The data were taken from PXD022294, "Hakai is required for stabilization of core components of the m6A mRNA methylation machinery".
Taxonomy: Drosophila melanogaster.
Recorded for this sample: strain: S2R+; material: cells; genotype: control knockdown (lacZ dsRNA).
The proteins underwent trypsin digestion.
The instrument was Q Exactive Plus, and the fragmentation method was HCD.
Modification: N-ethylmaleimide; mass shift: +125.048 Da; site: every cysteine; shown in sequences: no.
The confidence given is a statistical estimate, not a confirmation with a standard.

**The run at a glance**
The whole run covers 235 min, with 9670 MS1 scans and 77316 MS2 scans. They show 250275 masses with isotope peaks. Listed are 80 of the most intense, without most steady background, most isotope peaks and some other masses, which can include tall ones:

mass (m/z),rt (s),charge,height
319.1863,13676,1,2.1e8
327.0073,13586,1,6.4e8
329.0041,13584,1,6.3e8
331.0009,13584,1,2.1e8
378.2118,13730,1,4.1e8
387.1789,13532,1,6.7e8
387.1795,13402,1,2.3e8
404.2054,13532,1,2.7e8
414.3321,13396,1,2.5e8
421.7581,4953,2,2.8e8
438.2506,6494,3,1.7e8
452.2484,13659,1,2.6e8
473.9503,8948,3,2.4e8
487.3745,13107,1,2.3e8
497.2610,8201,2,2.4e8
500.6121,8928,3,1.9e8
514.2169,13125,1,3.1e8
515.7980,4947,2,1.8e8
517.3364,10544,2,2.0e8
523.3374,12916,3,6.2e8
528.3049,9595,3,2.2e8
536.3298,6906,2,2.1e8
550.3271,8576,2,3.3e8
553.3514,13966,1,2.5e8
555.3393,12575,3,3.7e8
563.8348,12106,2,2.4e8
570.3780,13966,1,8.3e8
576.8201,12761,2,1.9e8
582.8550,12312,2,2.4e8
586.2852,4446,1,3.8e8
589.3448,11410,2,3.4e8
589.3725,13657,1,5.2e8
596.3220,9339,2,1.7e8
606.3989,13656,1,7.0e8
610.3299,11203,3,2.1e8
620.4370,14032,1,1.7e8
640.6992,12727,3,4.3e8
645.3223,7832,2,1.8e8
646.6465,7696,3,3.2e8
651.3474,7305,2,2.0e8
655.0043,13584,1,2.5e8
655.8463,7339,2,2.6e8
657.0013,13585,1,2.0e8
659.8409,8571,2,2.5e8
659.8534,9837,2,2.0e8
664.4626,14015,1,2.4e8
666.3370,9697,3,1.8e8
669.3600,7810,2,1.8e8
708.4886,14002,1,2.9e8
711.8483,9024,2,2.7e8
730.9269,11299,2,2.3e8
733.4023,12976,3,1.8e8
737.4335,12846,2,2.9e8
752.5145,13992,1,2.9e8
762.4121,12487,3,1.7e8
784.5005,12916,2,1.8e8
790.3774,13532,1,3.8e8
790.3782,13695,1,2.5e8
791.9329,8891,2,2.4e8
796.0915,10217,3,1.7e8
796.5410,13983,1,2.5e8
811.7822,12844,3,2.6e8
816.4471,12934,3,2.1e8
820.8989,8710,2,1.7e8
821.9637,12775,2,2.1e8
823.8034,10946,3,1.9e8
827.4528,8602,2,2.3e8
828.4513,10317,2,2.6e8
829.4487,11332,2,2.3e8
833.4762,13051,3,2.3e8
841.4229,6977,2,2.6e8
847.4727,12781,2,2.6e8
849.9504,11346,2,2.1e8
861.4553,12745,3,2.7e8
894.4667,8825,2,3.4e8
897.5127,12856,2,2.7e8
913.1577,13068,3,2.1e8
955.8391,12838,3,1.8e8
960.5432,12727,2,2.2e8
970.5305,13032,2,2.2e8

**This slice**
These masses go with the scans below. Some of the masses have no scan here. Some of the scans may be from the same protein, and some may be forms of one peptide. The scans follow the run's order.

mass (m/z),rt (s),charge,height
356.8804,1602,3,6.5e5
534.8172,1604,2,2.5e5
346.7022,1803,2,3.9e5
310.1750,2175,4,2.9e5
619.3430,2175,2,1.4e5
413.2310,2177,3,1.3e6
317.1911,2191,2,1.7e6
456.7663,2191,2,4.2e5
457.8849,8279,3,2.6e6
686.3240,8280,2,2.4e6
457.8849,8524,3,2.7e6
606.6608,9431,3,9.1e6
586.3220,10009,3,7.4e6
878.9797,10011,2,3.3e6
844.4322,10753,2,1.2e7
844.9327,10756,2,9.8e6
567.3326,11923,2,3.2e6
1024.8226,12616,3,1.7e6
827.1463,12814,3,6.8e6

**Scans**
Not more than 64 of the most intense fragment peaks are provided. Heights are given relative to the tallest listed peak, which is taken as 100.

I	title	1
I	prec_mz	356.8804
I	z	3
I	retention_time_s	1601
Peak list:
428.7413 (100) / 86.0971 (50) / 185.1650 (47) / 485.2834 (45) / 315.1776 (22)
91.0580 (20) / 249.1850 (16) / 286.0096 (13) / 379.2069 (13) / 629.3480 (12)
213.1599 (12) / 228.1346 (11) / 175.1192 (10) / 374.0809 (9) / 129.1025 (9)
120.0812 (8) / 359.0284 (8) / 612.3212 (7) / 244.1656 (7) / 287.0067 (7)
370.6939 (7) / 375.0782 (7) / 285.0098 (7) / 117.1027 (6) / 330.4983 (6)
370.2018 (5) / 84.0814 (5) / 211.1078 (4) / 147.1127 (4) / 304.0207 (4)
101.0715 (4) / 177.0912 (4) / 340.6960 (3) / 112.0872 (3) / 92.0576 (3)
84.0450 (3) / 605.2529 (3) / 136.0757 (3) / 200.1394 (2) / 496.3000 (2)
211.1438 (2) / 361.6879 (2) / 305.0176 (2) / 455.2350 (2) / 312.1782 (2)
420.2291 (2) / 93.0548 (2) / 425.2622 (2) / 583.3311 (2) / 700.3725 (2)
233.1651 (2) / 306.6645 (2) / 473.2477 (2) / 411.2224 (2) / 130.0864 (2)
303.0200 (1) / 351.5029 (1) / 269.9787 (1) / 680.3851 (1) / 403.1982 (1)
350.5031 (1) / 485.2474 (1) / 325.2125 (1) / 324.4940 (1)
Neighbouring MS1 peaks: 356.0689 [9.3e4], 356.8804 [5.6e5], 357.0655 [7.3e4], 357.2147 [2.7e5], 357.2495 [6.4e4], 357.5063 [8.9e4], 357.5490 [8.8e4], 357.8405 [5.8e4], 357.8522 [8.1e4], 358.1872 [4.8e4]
Proposed sequence: VIVQPSNRR [99%]
Protein: Alpha-aminoadipic semialdehyde synthase, mitochondrial (BEST:CK02318, Q6NP53)
Fragment assignments:
ion	m/z
y_7 2+	428.7413
immonium L/I	86.0971
a_2	185.1650
y_8 2+	485.2834
y_5 2+	315.1776
y_6 2+	379.2069
y_5	629.3480
b_2	213.1599
internal-VQ	228.1346
y_1	175.1192
y_5-NH3	612.3212
y_6-NH3 2+	370.6939
y_6-H2O 2+	370.2018
immonium Q	101.0715
immonium R-NH3	112.0872
immonium Q-NH3	84.0450
internal-VQ-CO	200.1394
internal-PSNR	455.2350
y_7-NH3 2+	420.2291
y_5-NH3 2+	306.6645
Likely co-fragmented peptide: QDM(ox)PSALHR, 3+, precursor 357.51. Ions: y_2 312.1782, y_3 425.2622, y_4 496.3000, y_5 583.3311, y_6 680.3851

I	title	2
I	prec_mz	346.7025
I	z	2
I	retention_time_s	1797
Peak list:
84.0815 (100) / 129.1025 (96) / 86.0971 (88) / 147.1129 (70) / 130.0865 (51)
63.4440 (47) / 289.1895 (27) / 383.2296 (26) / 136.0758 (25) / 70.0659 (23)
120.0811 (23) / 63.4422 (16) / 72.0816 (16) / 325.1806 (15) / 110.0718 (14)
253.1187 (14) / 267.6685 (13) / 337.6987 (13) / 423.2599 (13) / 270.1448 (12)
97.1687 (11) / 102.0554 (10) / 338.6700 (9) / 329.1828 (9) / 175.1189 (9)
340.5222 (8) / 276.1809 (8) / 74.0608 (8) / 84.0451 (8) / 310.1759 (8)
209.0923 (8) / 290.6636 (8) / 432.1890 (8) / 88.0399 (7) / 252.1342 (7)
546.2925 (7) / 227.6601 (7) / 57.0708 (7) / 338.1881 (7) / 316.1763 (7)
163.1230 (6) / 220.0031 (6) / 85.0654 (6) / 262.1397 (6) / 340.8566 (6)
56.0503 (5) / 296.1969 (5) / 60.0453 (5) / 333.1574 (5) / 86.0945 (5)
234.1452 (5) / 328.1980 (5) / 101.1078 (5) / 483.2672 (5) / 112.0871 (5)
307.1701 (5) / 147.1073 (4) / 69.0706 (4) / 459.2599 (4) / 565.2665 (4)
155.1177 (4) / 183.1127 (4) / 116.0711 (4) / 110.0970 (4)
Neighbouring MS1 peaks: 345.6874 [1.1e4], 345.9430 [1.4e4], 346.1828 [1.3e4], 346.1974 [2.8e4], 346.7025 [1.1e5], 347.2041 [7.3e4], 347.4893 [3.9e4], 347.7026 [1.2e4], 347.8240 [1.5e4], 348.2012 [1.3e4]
Proposed sequence: unassigned

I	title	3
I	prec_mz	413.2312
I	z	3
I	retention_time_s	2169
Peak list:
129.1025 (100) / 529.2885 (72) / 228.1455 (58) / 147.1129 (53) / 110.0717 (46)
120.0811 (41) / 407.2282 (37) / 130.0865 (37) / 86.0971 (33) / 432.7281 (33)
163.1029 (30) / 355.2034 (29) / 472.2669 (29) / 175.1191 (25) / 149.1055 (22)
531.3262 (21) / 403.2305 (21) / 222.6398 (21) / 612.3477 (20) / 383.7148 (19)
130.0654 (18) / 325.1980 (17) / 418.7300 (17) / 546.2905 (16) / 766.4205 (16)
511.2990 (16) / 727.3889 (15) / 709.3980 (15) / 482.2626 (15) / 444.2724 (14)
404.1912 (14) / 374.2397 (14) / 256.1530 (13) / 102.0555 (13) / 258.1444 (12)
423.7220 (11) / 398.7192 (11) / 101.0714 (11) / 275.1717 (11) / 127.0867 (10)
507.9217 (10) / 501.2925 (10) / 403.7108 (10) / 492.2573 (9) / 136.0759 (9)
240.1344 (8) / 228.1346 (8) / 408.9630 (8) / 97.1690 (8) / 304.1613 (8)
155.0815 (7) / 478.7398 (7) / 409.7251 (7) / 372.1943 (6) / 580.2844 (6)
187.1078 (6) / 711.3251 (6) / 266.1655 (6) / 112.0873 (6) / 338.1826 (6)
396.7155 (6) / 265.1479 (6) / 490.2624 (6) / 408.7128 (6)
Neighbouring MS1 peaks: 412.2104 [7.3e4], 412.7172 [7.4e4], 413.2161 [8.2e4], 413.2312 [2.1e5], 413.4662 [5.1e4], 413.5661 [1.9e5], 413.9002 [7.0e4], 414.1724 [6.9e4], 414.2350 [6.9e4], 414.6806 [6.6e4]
Proposed sequence: RAPFGPTHVQK [99%]
Protein: Alpha-aminoadipic semialdehyde synthase, mitochondrial (BEST:CK02318, Q6NP53)
Fragment assignments:
ion	m/z
y_1-H2O	129.1025
b_5	529.2885
b_2	228.1455
y_1	147.1129
immonium H	110.0717
immonium F	120.0811
prec-H2O 3+	407.2282
y_1-NH3	130.0865
b_8 2+	432.7281
b_3 2+	163.1029
y_6 2+	355.2034
b_4	472.2669
y_5	612.3477
y_7 2+	383.7148
b_3	325.1980
b_10 2+	546.2905
y_7	766.4205
y_4	511.2990
b_7	727.3889
y_6	709.3980
b_9 2+	482.2626
a_4	444.2724
y_3	374.2397
y_4 2+	256.1530
y_2-NH3	258.1444
b_8-H2O 2+	423.7220
immonium Q	101.0714
y_2	275.1717
internal-GP-CO	127.0867
a_5	501.2925
internal-VQ	228.1346
internal-GP	155.0815
immonium R-NH3	112.0873
internal-THV	338.1826
b_5 2+	265.1479

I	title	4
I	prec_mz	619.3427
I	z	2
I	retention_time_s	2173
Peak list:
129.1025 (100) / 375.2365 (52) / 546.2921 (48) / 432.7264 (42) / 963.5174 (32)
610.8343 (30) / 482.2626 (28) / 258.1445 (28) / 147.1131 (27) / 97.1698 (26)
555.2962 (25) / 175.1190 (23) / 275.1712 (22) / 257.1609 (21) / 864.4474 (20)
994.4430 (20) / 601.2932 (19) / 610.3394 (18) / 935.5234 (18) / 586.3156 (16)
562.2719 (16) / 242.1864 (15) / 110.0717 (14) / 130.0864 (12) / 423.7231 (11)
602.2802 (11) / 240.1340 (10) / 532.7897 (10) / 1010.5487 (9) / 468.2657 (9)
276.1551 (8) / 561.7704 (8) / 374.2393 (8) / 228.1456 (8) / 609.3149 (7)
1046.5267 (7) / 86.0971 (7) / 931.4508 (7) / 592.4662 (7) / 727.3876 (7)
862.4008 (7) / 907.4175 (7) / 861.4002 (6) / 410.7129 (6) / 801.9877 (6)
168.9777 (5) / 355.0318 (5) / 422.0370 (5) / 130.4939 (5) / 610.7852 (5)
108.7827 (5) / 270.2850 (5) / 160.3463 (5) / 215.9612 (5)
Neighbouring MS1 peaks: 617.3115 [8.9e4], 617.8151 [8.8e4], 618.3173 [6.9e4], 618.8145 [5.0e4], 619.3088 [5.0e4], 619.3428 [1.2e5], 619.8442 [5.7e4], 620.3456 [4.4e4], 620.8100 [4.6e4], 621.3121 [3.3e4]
The same neutral mass as scan 3, in a different charge state and at about the same time. Shared peaks include scan 3's b_2, b_7, b_8 2+, b_9 2+, b_10 2+, y_1, y_2 and y_3.
Proposed sequence: RAPFGPTHVQK [99%]
Protein: Alpha-aminoadipic semialdehyde synthase, mitochondrial (BEST:CK02318, Q6NP53)
Fragment assignments:
ion	m/z
y_1-H2O	129.1025
b_10 2+	546.2921
b_8 2+	432.7264
b_9	963.5174
prec-NH3 2+	610.8343
b_9 2+	482.2626
y_2-NH3	258.1445
y_1	147.1131
y_2	275.1712
y_2-H2O	257.1609
b_8	864.4474
prec-H2O 2+	610.3394
a_9	935.5234
immonium H	110.0717
y_1-NH3	130.0864
b_8-H2O 2+	423.7231
y_9	1010.5487
y_3	374.2393
b_2	228.1456
b_6-NH3	609.3149
b_7	727.3876

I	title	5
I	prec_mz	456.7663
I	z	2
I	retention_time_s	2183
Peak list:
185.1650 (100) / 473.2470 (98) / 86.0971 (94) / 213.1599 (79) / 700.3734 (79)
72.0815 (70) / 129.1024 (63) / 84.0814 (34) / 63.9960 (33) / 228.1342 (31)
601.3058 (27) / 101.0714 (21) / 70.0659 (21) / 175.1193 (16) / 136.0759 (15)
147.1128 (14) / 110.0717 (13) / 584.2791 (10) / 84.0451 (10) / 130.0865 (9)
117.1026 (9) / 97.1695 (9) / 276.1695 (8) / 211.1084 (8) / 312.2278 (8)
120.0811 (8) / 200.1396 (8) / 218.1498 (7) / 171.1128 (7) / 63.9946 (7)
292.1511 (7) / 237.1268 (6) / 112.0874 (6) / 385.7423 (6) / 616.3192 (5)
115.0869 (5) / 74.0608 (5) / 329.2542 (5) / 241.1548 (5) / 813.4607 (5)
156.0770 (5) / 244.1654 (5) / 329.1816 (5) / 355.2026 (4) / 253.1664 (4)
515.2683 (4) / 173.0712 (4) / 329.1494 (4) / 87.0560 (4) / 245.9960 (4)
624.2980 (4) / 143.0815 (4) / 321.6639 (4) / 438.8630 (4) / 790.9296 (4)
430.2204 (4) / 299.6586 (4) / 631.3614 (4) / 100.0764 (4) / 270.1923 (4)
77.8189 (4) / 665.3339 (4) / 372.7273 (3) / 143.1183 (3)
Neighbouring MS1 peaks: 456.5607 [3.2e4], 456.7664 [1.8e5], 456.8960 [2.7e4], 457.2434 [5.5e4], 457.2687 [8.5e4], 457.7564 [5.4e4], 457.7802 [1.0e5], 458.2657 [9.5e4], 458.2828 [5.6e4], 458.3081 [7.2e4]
Compared with scan 1, the neutral mass is about 156.10 Da lighter. The peaks in common include that scan's b_2 and y_1. Shifted by that mass, divided by the ion's charge: that scan's y_5 to 473.2470 (y_4 here), y_5 2+ to 237.1268 (y_4 2+ here).
Proposed sequence: VIVQPSNR [98%]
Protein: Alpha-aminoadipic semialdehyde synthase, mitochondrial (BEST:CK02318, Q6NP53)
Fragment assignments:
ion	m/z
a_2	185.1650
y_4	473.2470
immonium L/I	86.0971
b_2	213.1599
y_6	700.3734
immonium V	72.0815
internal-VQ	228.1342
y_5	601.3058
immonium Q	101.0714
immonium P	70.0659
y_1	175.1193
y_5-NH3	584.2791
immonium Q-NH3	84.0451
b_3	312.2278
internal-VQ-CO	200.1396
y_5-H2O 2+	292.1511
y_4 2+	237.1268
immonium R-NH3	112.0874
y_7	813.4607
immonium N	87.0560

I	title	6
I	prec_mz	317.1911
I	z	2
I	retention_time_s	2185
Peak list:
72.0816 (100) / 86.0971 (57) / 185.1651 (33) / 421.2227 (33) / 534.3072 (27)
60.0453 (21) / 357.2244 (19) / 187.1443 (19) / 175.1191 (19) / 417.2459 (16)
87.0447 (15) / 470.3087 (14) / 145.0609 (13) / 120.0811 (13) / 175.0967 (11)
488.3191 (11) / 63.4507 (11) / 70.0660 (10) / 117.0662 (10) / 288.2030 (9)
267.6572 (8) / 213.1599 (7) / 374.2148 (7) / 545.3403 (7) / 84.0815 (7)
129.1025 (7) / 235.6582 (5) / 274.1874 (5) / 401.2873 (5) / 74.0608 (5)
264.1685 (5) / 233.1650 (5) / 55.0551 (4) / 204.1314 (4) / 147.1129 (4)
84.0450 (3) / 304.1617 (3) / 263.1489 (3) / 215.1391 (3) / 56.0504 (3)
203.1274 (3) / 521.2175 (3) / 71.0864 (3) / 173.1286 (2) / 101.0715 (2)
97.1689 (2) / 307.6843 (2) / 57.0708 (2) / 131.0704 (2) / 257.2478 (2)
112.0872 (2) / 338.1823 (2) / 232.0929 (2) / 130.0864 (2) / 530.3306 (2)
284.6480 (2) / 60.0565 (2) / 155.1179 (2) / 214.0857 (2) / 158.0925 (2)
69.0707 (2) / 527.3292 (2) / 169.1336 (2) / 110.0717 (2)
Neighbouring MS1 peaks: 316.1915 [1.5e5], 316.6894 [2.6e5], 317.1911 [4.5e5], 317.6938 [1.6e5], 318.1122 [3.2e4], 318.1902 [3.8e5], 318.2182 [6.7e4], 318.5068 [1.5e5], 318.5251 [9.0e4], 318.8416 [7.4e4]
Proposed sequence: unassigned

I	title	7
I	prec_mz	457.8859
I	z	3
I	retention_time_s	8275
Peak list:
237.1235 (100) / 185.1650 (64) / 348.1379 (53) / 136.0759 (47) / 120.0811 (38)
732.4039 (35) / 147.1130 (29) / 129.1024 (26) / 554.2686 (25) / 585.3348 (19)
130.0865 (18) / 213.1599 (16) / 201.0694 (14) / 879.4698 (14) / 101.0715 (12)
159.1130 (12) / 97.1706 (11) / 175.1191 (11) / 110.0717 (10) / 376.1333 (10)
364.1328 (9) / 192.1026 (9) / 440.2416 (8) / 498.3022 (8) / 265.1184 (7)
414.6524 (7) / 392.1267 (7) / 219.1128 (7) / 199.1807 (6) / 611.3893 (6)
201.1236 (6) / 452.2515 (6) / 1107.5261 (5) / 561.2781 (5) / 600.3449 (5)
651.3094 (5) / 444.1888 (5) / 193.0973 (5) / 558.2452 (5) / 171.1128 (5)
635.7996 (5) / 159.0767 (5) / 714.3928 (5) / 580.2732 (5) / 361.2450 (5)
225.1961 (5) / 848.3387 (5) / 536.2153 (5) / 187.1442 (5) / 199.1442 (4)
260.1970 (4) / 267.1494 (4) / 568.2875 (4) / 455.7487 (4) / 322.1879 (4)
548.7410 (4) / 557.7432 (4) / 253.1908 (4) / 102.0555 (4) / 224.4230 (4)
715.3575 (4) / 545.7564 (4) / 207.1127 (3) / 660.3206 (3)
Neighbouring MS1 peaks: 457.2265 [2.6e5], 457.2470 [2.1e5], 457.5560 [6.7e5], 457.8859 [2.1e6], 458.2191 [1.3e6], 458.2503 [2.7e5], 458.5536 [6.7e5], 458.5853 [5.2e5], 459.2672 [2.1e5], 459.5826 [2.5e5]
Proposed sequence: TYCFFSHTIK [99%]
Protein: Alpha-aminoadipic semialdehyde synthase, mitochondrial (BEST:CK02318, Q6NP53)
Fragment assignments:
ion	m/z
a_2	237.1235
internal-CF-CO	348.1379
immonium Y	136.0759
immonium F	120.0811
y_6	732.4039
y_1	147.1130
y_1-H2O	129.1024
y_8 2+	554.2686
y_5	585.3348
y_1-NH3	130.0865
y_7	879.4698
immonium H	110.0717
internal-CF	376.1333
internal-YC-CO	364.1328
y_7 2+	440.2416
y_4	498.3022
b_2	265.1184
internal-YC	392.1267
y_8	1107.5261
y_9 2+	635.7996
y_6-H2O	714.3928
y_3	361.2450
y_2	260.1970
y_8-NH3 2+	545.7564

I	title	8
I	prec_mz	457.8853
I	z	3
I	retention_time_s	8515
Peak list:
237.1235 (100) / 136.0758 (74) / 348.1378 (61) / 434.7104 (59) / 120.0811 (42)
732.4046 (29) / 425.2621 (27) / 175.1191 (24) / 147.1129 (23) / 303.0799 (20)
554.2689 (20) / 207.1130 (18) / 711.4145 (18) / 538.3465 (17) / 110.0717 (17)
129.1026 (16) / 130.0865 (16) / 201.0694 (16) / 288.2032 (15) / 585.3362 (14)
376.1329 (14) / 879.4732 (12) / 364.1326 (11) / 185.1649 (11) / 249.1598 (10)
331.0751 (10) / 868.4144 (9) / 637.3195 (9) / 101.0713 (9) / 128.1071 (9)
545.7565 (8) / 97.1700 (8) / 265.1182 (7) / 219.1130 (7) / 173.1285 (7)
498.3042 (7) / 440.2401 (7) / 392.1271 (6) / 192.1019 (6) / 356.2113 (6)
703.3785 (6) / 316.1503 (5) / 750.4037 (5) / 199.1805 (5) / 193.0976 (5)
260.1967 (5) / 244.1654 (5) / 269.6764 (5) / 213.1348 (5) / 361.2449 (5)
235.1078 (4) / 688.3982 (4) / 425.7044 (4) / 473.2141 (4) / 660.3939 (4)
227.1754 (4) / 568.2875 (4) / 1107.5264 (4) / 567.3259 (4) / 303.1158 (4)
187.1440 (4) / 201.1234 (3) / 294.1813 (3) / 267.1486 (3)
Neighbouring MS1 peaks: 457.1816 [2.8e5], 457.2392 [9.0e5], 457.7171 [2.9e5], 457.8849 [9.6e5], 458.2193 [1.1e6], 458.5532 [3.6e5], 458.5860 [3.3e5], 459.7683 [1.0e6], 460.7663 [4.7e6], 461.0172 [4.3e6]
Same precursor as scan 7, but 4 min later. Shared peaks include that scan's y_3, y_4, y_5, y_6, y_7, y_7 2+, y_8 and y_8 2+.
Proposed sequence: TYCFFSHTIK [99%]
Protein: Alpha-aminoadipic semialdehyde synthase, mitochondrial (BEST:CK02318, Q6NP53)
Fragment assignments:
ion	m/z
a_2	237.1235
immonium Y	136.0758
internal-CF-CO	348.1378
immonium F	120.0811
y_6	732.4046
y_1	147.1129
y_8 2+	554.2689
internal-FS-CO	207.1130
immonium H	110.0717
y_1-H2O	129.1026
y_1-NH3	130.0865
y_5	585.3362
internal-CF	376.1329
y_7	879.4732
internal-YC-CO	364.1326
y_8-NH3 2+	545.7565
b_2	265.1182
y_4	498.3042
y_7 2+	440.2401
internal-YC	392.1271
y_2	260.1967
y_3	361.2449
internal-FS	235.1078
internal-FSHT	473.2141
y_8	1107.5264
y_5-H2O	567.3259

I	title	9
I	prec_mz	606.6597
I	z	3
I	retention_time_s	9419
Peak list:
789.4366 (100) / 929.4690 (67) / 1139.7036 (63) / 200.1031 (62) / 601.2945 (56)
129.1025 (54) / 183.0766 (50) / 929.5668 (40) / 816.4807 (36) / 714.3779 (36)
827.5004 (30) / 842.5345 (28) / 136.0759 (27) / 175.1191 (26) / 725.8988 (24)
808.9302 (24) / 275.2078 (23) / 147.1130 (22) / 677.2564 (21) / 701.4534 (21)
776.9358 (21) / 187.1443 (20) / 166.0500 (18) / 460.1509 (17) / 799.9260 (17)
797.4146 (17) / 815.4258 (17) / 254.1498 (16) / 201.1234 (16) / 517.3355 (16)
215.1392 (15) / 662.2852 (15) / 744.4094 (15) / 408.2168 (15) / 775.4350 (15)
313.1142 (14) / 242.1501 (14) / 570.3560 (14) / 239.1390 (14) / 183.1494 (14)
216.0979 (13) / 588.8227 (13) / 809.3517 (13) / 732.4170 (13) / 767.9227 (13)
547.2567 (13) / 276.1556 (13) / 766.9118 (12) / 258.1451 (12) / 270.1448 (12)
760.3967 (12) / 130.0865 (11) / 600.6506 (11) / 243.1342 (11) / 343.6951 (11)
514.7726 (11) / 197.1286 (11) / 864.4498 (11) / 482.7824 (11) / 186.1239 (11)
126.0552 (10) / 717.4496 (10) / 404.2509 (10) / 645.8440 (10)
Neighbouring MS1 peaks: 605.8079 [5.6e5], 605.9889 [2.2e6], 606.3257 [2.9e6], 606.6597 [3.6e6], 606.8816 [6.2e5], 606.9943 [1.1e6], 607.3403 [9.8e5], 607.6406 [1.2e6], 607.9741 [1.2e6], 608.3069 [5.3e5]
Proposed sequence: AQESNM(ox)PLLDAILEKK selected as M+2 [99%]
Protein: Alpha-aminoadipic semialdehyde synthase, mitochondrial (BEST:CK02318, Q6NP53)
Fragment assignments:
ion	m/z
y_10	1139.7036
b_2	200.1031
y_1-H2O	129.1025
b_2-NH3	183.0766
y_8	929.5668
y_7	816.4807
y_14 2+	808.9302
y_2	275.2078
y_1	147.1130
b_6	677.2564
y_6	701.4534
y_14-CH4SO 2+	776.9358
y_14-H2O 2+	799.9260
y_4	517.3355
y_13 2+	744.4094
y_10 2+	570.3560
y_1-NH3	130.0865
y_15-NH3 2+	864.4498
y_3	404.2509

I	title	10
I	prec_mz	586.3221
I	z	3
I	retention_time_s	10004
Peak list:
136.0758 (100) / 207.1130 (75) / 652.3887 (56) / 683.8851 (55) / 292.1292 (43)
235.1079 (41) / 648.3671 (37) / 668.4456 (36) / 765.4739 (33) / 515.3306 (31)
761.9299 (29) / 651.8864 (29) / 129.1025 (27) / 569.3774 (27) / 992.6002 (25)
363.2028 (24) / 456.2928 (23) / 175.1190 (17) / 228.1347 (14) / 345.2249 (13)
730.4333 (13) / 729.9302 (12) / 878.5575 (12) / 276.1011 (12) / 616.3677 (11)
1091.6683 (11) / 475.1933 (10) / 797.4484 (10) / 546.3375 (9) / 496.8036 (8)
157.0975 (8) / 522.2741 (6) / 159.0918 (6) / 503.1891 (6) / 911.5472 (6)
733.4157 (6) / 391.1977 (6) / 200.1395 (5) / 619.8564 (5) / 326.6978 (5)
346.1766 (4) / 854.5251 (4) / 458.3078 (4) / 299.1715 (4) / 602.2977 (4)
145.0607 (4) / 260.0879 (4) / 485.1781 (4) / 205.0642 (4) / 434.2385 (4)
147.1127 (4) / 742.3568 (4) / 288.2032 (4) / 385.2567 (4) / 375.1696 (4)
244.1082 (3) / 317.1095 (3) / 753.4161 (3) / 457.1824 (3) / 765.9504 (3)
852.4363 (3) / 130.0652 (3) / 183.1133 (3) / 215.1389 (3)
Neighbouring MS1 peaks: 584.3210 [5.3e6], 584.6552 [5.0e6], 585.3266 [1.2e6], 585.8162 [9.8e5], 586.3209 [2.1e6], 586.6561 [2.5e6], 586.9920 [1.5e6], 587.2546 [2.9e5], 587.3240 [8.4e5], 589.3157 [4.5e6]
Proposed sequence: YAGVAGM(ox)VNILHGIGLR [99%]
Protein: Alpha-aminoadipic semialdehyde synthase, mitochondrial (BEST:CK02318, Q6NP53)
Fragment assignments:
ion	m/z
immonium Y	136.0758
a_2	207.1130
y_6	652.3887
y_13 2+	683.8851
b_3	292.1292
b_2	235.1079
y_12 2+	648.3671
y_7	765.4739
y_5	515.3306
y_15 2+	761.9299
y_13-CH4SO 2+	651.8864
internal-GV-CO	129.1025
y_9	992.6002
a_4	363.2028
y_1	175.1190
internal-NI	228.1347
y_3	345.2249
y_15-CH4SO 2+ isotope	730.4333
y_15-CH4SO 2+	729.9302
y_8	878.5575
internal-AGM(ox)	276.1011
y_12-CH4SO 2+	616.3677
y_10	1091.6683
y_16 2+	797.4484
y_10 2+	546.3375
y_9 2+	496.8036
internal-GV	157.0975
y_14 2+	733.4157
b_4	391.1977
internal-NI-CO	200.1395
y_11 2+	619.8564
y_6 2+	326.6978
y_4	458.3078
internal-AGVA	299.1715
b_7-CH4SO	602.2977
internal-GM(ox)	205.0642
y_2	288.2032
internal-VAGM(ox)	375.1696
y_15-NH3 2+	753.4161
Likely co-fragmented peptide: SGDGWVLPALR, 2+, precursor 585.82. Ions: b_2 145.0607, b_3 260.0879, b_4 317.1095, y_4 456.2928, b_5 503.1891, y_5 569.3774, y_6 668.4456, y_7 854.5251, y_8 911.5472

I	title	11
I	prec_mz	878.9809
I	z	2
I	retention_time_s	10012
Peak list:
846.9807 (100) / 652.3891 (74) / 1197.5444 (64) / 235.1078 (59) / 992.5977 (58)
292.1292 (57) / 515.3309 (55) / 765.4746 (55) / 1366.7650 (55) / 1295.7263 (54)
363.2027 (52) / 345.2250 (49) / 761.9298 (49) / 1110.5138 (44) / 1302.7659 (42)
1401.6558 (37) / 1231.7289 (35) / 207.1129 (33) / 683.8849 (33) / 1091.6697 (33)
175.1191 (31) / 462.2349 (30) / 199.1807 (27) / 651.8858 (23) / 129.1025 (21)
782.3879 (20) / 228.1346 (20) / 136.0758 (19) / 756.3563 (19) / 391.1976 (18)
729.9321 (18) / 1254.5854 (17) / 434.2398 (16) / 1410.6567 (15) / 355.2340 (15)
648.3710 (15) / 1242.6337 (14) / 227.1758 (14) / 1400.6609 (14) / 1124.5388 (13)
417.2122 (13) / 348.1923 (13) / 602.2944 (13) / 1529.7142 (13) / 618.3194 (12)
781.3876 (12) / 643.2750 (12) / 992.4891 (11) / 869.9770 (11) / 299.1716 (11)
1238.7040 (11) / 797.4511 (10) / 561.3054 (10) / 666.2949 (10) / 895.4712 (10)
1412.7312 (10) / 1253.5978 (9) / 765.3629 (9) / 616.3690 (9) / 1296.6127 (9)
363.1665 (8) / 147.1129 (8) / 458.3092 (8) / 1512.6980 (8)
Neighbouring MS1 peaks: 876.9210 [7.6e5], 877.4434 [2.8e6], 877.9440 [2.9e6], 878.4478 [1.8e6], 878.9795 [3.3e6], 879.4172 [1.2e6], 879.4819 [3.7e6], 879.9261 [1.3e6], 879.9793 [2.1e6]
Same neutral mass as scan 10, in a different charge state and at about the same time. Recurring here: that scan's y_6, y_7, y_9, y_10, y_12 2+, y_13 2+, y_15 2+ and y_16 2+.
Proposed sequence: YAGVAGM(ox)VNILHGIGLR [99%]
Protein: Alpha-aminoadipic semialdehyde synthase, mitochondrial (BEST:CK02318, Q6NP53)
Fragment assignments:
ion	m/z
prec-CH4SO 2+	846.9807
y_6	652.3891
b_2	235.1078
y_9	992.5977
b_3	292.1292
y_5	515.3309
y_7	765.4746
y_13	1366.7650
y_12	1295.7263
a_4	363.2027
y_3	345.2250
y_15 2+	761.9298
y_13-CH4SO	1302.7659
y_12-CH4SO	1231.7289
a_2	207.1129
y_13 2+	683.8849
y_10	1091.6697
y_1	175.1191
b_5	462.2349
internal-IL-CO	199.1807
y_13-CH4SO 2+	651.8858
internal-NI	228.1346
immonium Y	136.0758
b_4	391.1976
y_15-CH4SO 2+	729.9321
a_5	434.2398
y_12 2+	648.3710
b_12	1242.6337
internal-IL	227.1758
b_7-CH4SO	602.2944
b_10	992.4891
prec-H2O 2+	869.9770
internal-AGVA	299.1716
y_11	1238.7040
y_16 2+	797.4511
b_7	666.2949
b_14	1412.7312
b_8	765.3629
y_12-CH4SO 2+	616.3690
y_4	458.3092

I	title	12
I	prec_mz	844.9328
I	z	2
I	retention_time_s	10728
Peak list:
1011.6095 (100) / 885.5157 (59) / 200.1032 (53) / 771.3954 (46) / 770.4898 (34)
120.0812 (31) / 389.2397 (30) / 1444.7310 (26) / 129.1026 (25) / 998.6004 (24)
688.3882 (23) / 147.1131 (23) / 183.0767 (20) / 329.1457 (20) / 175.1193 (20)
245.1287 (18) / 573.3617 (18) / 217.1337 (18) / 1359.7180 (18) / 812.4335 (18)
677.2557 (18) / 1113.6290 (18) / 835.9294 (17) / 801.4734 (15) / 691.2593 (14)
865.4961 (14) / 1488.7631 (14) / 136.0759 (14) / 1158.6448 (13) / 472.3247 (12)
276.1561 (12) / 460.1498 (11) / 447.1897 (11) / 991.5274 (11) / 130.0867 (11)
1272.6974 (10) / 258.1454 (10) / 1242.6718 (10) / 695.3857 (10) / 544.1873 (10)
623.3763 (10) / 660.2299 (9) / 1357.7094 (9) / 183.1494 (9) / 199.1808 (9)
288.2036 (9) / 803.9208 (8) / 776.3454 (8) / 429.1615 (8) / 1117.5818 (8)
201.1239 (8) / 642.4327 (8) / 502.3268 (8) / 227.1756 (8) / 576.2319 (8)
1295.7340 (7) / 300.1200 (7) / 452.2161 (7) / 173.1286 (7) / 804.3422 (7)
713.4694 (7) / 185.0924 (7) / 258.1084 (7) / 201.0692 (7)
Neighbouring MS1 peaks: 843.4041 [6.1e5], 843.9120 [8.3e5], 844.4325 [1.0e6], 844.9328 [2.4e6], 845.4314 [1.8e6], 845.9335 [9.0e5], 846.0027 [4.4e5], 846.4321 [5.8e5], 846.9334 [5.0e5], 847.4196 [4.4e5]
Proposed sequence: AQESNM(ox)PLLDAILEK selected as M+1 [99%]
Protein: Alpha-aminoadipic semialdehyde synthase, mitochondrial (BEST:CK02318, Q6NP53)
Fragment assignments:
ion	m/z
y_9	1011.6095
b_2	200.1032
y_3	389.2397
y_1-H2O	129.1026
y_6	688.3882
y_1	147.1131
b_2-NH3	183.0767
b_3	329.1457
y_5	573.3617
y_12	1359.7180
prec-CH4SO 2+	812.4335
b_6	677.2557
y_7	801.4734
y_13	1488.7631
y_10	1158.6448
y_2	276.1561
y_1-NH3	130.0867
y_11	1272.6974
y_2-H2O	258.1454
internal-PLLDAI	623.3763
b_6-NH3	660.2299
internal-LL-CO	199.1808
y_4	502.3268
internal-LL	227.1756
internal-QE	258.1084

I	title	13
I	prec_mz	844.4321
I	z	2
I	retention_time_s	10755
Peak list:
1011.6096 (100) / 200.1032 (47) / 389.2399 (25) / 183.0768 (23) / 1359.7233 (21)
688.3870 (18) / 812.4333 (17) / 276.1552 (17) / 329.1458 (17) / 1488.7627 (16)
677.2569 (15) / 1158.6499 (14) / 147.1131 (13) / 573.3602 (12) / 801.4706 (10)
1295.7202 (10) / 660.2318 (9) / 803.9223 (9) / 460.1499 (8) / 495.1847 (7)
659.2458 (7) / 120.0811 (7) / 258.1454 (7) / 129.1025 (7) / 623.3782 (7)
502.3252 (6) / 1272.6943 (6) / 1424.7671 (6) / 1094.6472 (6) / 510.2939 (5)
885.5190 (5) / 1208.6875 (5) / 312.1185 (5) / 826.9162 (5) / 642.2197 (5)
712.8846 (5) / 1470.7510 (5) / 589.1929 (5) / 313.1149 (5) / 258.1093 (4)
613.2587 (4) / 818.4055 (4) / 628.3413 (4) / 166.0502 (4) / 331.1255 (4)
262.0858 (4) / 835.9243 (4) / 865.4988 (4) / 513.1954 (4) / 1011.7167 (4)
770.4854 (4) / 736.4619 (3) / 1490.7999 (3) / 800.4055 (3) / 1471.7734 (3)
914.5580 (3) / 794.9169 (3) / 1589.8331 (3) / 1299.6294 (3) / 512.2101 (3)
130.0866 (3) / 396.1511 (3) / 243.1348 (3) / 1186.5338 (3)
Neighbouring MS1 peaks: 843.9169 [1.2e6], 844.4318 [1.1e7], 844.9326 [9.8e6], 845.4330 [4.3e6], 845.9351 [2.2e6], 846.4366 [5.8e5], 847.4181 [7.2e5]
Proposed sequence: AQESNM(ox)PLLDAILEK [99%]
Protein: Alpha-aminoadipic semialdehyde synthase, mitochondrial (BEST:CK02318, Q6NP53)
Fragment assignments:
ion	m/z
y_9	1011.6096
b_2	200.1032
y_3	389.2399
b_2-NH3	183.0768
y_12	1359.7233
y_6	688.3870
prec-CH4SO 2+	812.4333
y_2	276.1552
b_3	329.1458
y_13	1488.7627
b_6	677.2569
y_10	1158.6499
y_1	147.1131
y_5	573.3602
y_7	801.4706
y_12-CH4SO	1295.7202
b_6-NH3	660.2318
b_6-H2O	659.2458
y_2-H2O	258.1454
y_1-H2O	129.1025
internal-PLLDAI	623.3782
y_4	502.3252
y_11	1272.6943
y_13-CH4SO	1424.7671
y_10-CH4SO	1094.6472
internal-PLLDA	510.2939
y_11-CH4SO	1208.6875
b_3-NH3	312.1185
y_13-H2O	1470.7510
internal-ESN-H2O	313.1149
internal-QE	258.1093
b_6-CH4SO	613.2587
y_11-NH3 2+	628.3413
internal-ESN	331.1255
internal-NM(ox)	262.0858
prec-NH3 2+	835.9243
b_5-NH3	513.1954
y_14-NH3 2+	800.4055
y_8	914.5580
b_12	1299.6294
b_5-H2O	512.2101
y_1-NH3	130.0866
internal-LE	243.1348
b_11	1186.5338

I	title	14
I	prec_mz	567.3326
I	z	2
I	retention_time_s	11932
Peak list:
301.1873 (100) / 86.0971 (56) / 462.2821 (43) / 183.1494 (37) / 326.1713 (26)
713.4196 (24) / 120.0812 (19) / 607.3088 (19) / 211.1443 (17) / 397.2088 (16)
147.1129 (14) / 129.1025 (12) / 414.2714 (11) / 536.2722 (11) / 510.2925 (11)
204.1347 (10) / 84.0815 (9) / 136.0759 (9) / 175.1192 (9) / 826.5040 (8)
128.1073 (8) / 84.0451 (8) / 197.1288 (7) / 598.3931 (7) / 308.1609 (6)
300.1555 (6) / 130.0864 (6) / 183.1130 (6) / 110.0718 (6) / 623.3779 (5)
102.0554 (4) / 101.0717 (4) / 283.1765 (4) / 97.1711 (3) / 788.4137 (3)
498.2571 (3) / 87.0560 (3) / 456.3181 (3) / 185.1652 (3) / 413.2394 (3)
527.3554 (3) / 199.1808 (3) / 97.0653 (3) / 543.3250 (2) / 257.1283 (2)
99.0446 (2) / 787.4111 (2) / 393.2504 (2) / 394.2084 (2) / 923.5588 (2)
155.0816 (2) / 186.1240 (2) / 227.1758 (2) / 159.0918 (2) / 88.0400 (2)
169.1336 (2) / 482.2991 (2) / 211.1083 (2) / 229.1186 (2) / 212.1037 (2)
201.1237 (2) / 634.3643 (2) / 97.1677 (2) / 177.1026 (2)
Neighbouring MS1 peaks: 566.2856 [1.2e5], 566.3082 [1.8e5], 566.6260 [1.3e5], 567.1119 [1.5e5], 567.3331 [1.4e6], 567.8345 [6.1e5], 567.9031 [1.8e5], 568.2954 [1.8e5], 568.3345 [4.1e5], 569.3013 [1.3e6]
Proposed sequence: (pyro)-QVPIDALIPGK [99%]
Protein: Alpha-aminoadipic semialdehyde synthase, mitochondrial (BEST:CK02318, Q6NP53)
Fragment assignments:
ion	m/z
y_3	301.1873
immonium L/I	86.0971
y_9 2+	462.2821
internal-PI-CO	183.1494
internal-PID	326.1713
y_7	713.4196
b_6	607.3088
internal-PI	211.1443
internal-PIDA	397.2088
y_1	147.1129
y_1-H2O	129.1025
y_4	414.2714
b_5	536.2722
internal-PIDAL	510.2925
y_2	204.1347
immonium K-NH3	84.0815
y_8	826.5040
a_1	84.0451
internal-VP	197.1288
y_6	598.3931
b_3	308.1609
internal-IDA	300.1555
y_1-NH3	130.0864
a_2	183.1130
internal-PIDALI	623.3779
immonium Q	101.0717
y_3-H2O	283.1765
internal-IDAL	413.2394
y_5	527.3554
internal-LI-CO	199.1808
y_9	923.5588
internal-PG	155.0816
y_2-H2O	186.1240
internal-LI	227.1758
immonium D	88.0400
internal-VP-CO	169.1336
b_2	211.1083
internal-ID	229.1186
internal-ID-CO	201.1237

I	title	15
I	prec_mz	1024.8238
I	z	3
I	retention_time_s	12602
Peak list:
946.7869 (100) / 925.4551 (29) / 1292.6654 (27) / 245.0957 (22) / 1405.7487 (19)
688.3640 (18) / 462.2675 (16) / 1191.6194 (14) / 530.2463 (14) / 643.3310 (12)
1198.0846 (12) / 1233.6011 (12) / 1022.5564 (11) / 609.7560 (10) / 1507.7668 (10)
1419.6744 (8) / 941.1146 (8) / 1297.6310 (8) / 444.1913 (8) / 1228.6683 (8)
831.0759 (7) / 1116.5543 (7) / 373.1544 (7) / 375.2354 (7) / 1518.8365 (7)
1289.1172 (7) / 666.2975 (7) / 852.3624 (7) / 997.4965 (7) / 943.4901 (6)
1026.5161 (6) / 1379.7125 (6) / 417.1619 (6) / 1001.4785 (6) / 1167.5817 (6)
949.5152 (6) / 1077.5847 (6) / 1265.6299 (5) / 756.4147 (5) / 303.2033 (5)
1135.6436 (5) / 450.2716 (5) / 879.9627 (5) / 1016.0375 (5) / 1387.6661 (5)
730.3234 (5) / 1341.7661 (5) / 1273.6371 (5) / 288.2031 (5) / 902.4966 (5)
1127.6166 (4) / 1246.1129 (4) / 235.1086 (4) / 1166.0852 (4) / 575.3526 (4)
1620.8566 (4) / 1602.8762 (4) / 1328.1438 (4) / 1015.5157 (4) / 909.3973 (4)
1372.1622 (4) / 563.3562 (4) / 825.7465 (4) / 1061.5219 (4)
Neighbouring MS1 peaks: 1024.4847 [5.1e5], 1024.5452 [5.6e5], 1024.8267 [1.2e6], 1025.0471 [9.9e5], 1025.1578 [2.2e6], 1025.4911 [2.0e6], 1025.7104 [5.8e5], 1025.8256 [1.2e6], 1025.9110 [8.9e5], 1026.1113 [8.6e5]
Proposed sequence: AYPM(ox)QAYM(ox)QAGAHIQEDISDASVIFGVK [99%]
Protein: Alpha-aminoadipic semialdehyde synthase, mitochondrial (BEST:CK02318, Q6NP53)
Fragment assignments:
ion	m/z
y_26 3+	946.7869
y_22 2+	1198.0846
y_23 2+	1233.6011
y_10	1022.5564
y_14	1507.7668
y_26 2+	1419.6744
y_24 2+	1297.6310
internal-PM(ox)QA	444.1913
y_21 2+	1116.5543
internal-PM(ox)Q	373.1544
y_7 2+	375.2354
y_24-NH3 2+	1289.1172
y_18 2+	943.4901
y_13	1379.7125
y_24-CH4SO 2+	1265.6299
y_3	303.2033
y_11	1135.6436
y_4	450.2716
b_2	235.1086
y_22-CH4SO 2+	1166.0852
y_15	1620.8566
y_5	563.3562

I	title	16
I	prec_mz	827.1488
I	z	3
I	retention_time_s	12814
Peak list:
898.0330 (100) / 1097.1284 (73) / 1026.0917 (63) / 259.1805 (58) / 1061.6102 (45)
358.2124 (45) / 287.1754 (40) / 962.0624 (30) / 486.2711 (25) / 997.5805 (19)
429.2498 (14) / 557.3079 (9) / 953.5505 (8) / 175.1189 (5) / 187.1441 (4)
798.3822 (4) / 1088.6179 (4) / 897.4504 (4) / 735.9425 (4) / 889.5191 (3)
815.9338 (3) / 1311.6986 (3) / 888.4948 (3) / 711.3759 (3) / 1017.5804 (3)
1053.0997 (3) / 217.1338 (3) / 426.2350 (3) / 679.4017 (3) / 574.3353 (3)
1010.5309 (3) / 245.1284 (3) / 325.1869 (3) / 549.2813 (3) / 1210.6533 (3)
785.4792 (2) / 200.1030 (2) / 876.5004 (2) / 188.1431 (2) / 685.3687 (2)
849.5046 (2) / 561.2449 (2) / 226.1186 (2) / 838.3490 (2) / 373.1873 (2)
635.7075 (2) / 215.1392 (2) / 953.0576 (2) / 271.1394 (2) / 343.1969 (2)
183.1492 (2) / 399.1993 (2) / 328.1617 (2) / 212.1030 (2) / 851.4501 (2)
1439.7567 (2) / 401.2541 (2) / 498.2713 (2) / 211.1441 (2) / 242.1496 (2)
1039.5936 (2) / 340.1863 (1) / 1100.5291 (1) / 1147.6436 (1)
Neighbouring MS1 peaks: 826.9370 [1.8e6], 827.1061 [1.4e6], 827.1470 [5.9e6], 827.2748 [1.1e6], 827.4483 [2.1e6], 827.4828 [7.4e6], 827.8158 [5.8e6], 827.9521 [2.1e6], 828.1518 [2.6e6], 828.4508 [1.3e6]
Proposed sequence: not identified

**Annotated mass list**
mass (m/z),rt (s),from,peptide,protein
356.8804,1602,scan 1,VIVQPSNRR,"Alpha-aminoadipic semialdehyde synthase, mitochondrial (Q6NP53)"
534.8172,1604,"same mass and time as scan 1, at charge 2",VIVQPSNRR,"Alpha-aminoadipic semialdehyde synthase, mitochondrial (Q6NP53)"
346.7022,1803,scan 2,no label,-
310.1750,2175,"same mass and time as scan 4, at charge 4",RAPFGPTHVQK,"Alpha-aminoadipic semialdehyde synthase, mitochondrial (Q6NP53)"
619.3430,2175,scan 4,RAPFGPTHVQK,"Alpha-aminoadipic semialdehyde synthase, mitochondrial (Q6NP53)"
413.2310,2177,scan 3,RAPFGPTHVQK,"Alpha-aminoadipic semialdehyde synthase, mitochondrial (Q6NP53)"
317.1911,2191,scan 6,no label,-
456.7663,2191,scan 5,VIVQPSNR,"Alpha-aminoadipic semialdehyde synthase, mitochondrial (Q6NP53)"
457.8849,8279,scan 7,TYCFFSHTIK,"Alpha-aminoadipic semialdehyde synthase, mitochondrial (Q6NP53)"
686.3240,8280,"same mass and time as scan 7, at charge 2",TYCFFSHTIK,"Alpha-aminoadipic semialdehyde synthase, mitochondrial (Q6NP53)"
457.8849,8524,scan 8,TYCFFSHTIK,"Alpha-aminoadipic semialdehyde synthase, mitochondrial (Q6NP53)"
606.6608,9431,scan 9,AQESNM(ox)PLLDAILEKK selected as M+2,"Alpha-aminoadipic semialdehyde synthase, mitochondrial (Q6NP53)"
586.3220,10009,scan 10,YAGVAGM(ox)VNILHGIGLR,"Alpha-aminoadipic semialdehyde synthase, mitochondrial (Q6NP53)"
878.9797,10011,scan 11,YAGVAGM(ox)VNILHGIGLR,"Alpha-aminoadipic semialdehyde synthase, mitochondrial (Q6NP53)"
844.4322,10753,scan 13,AQESNM(ox)PLLDAILEK,"Alpha-aminoadipic semialdehyde synthase, mitochondrial (Q6NP53)"
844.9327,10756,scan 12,AQESNM(ox)PLLDAILEK selected as M+1,"Alpha-aminoadipic semialdehyde synthase, mitochondrial (Q6NP53)"
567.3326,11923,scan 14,(pyro)-QVPIDALIPGK,"Alpha-aminoadipic semialdehyde synthase, mitochondrial (Q6NP53)"
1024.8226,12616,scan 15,AYPM(ox)QAYM(ox)QAGAHIQEDISDASVIFGVK,"Alpha-aminoadipic semialdehyde synthase, mitochondrial (Q6NP53)"
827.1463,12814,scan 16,no label,-

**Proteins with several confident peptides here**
- Scans 1, 3, 4, 5, 7, 8, 9, 10, 11, 12, 13, 14 and 15: 9 peptides of Alpha-aminoadipic semialdehyde synthase, mitochondrial (BEST:CK02318, Q6NP53). These scans cover residues 73-83, 91-164 and 187-203 of its 964 residues.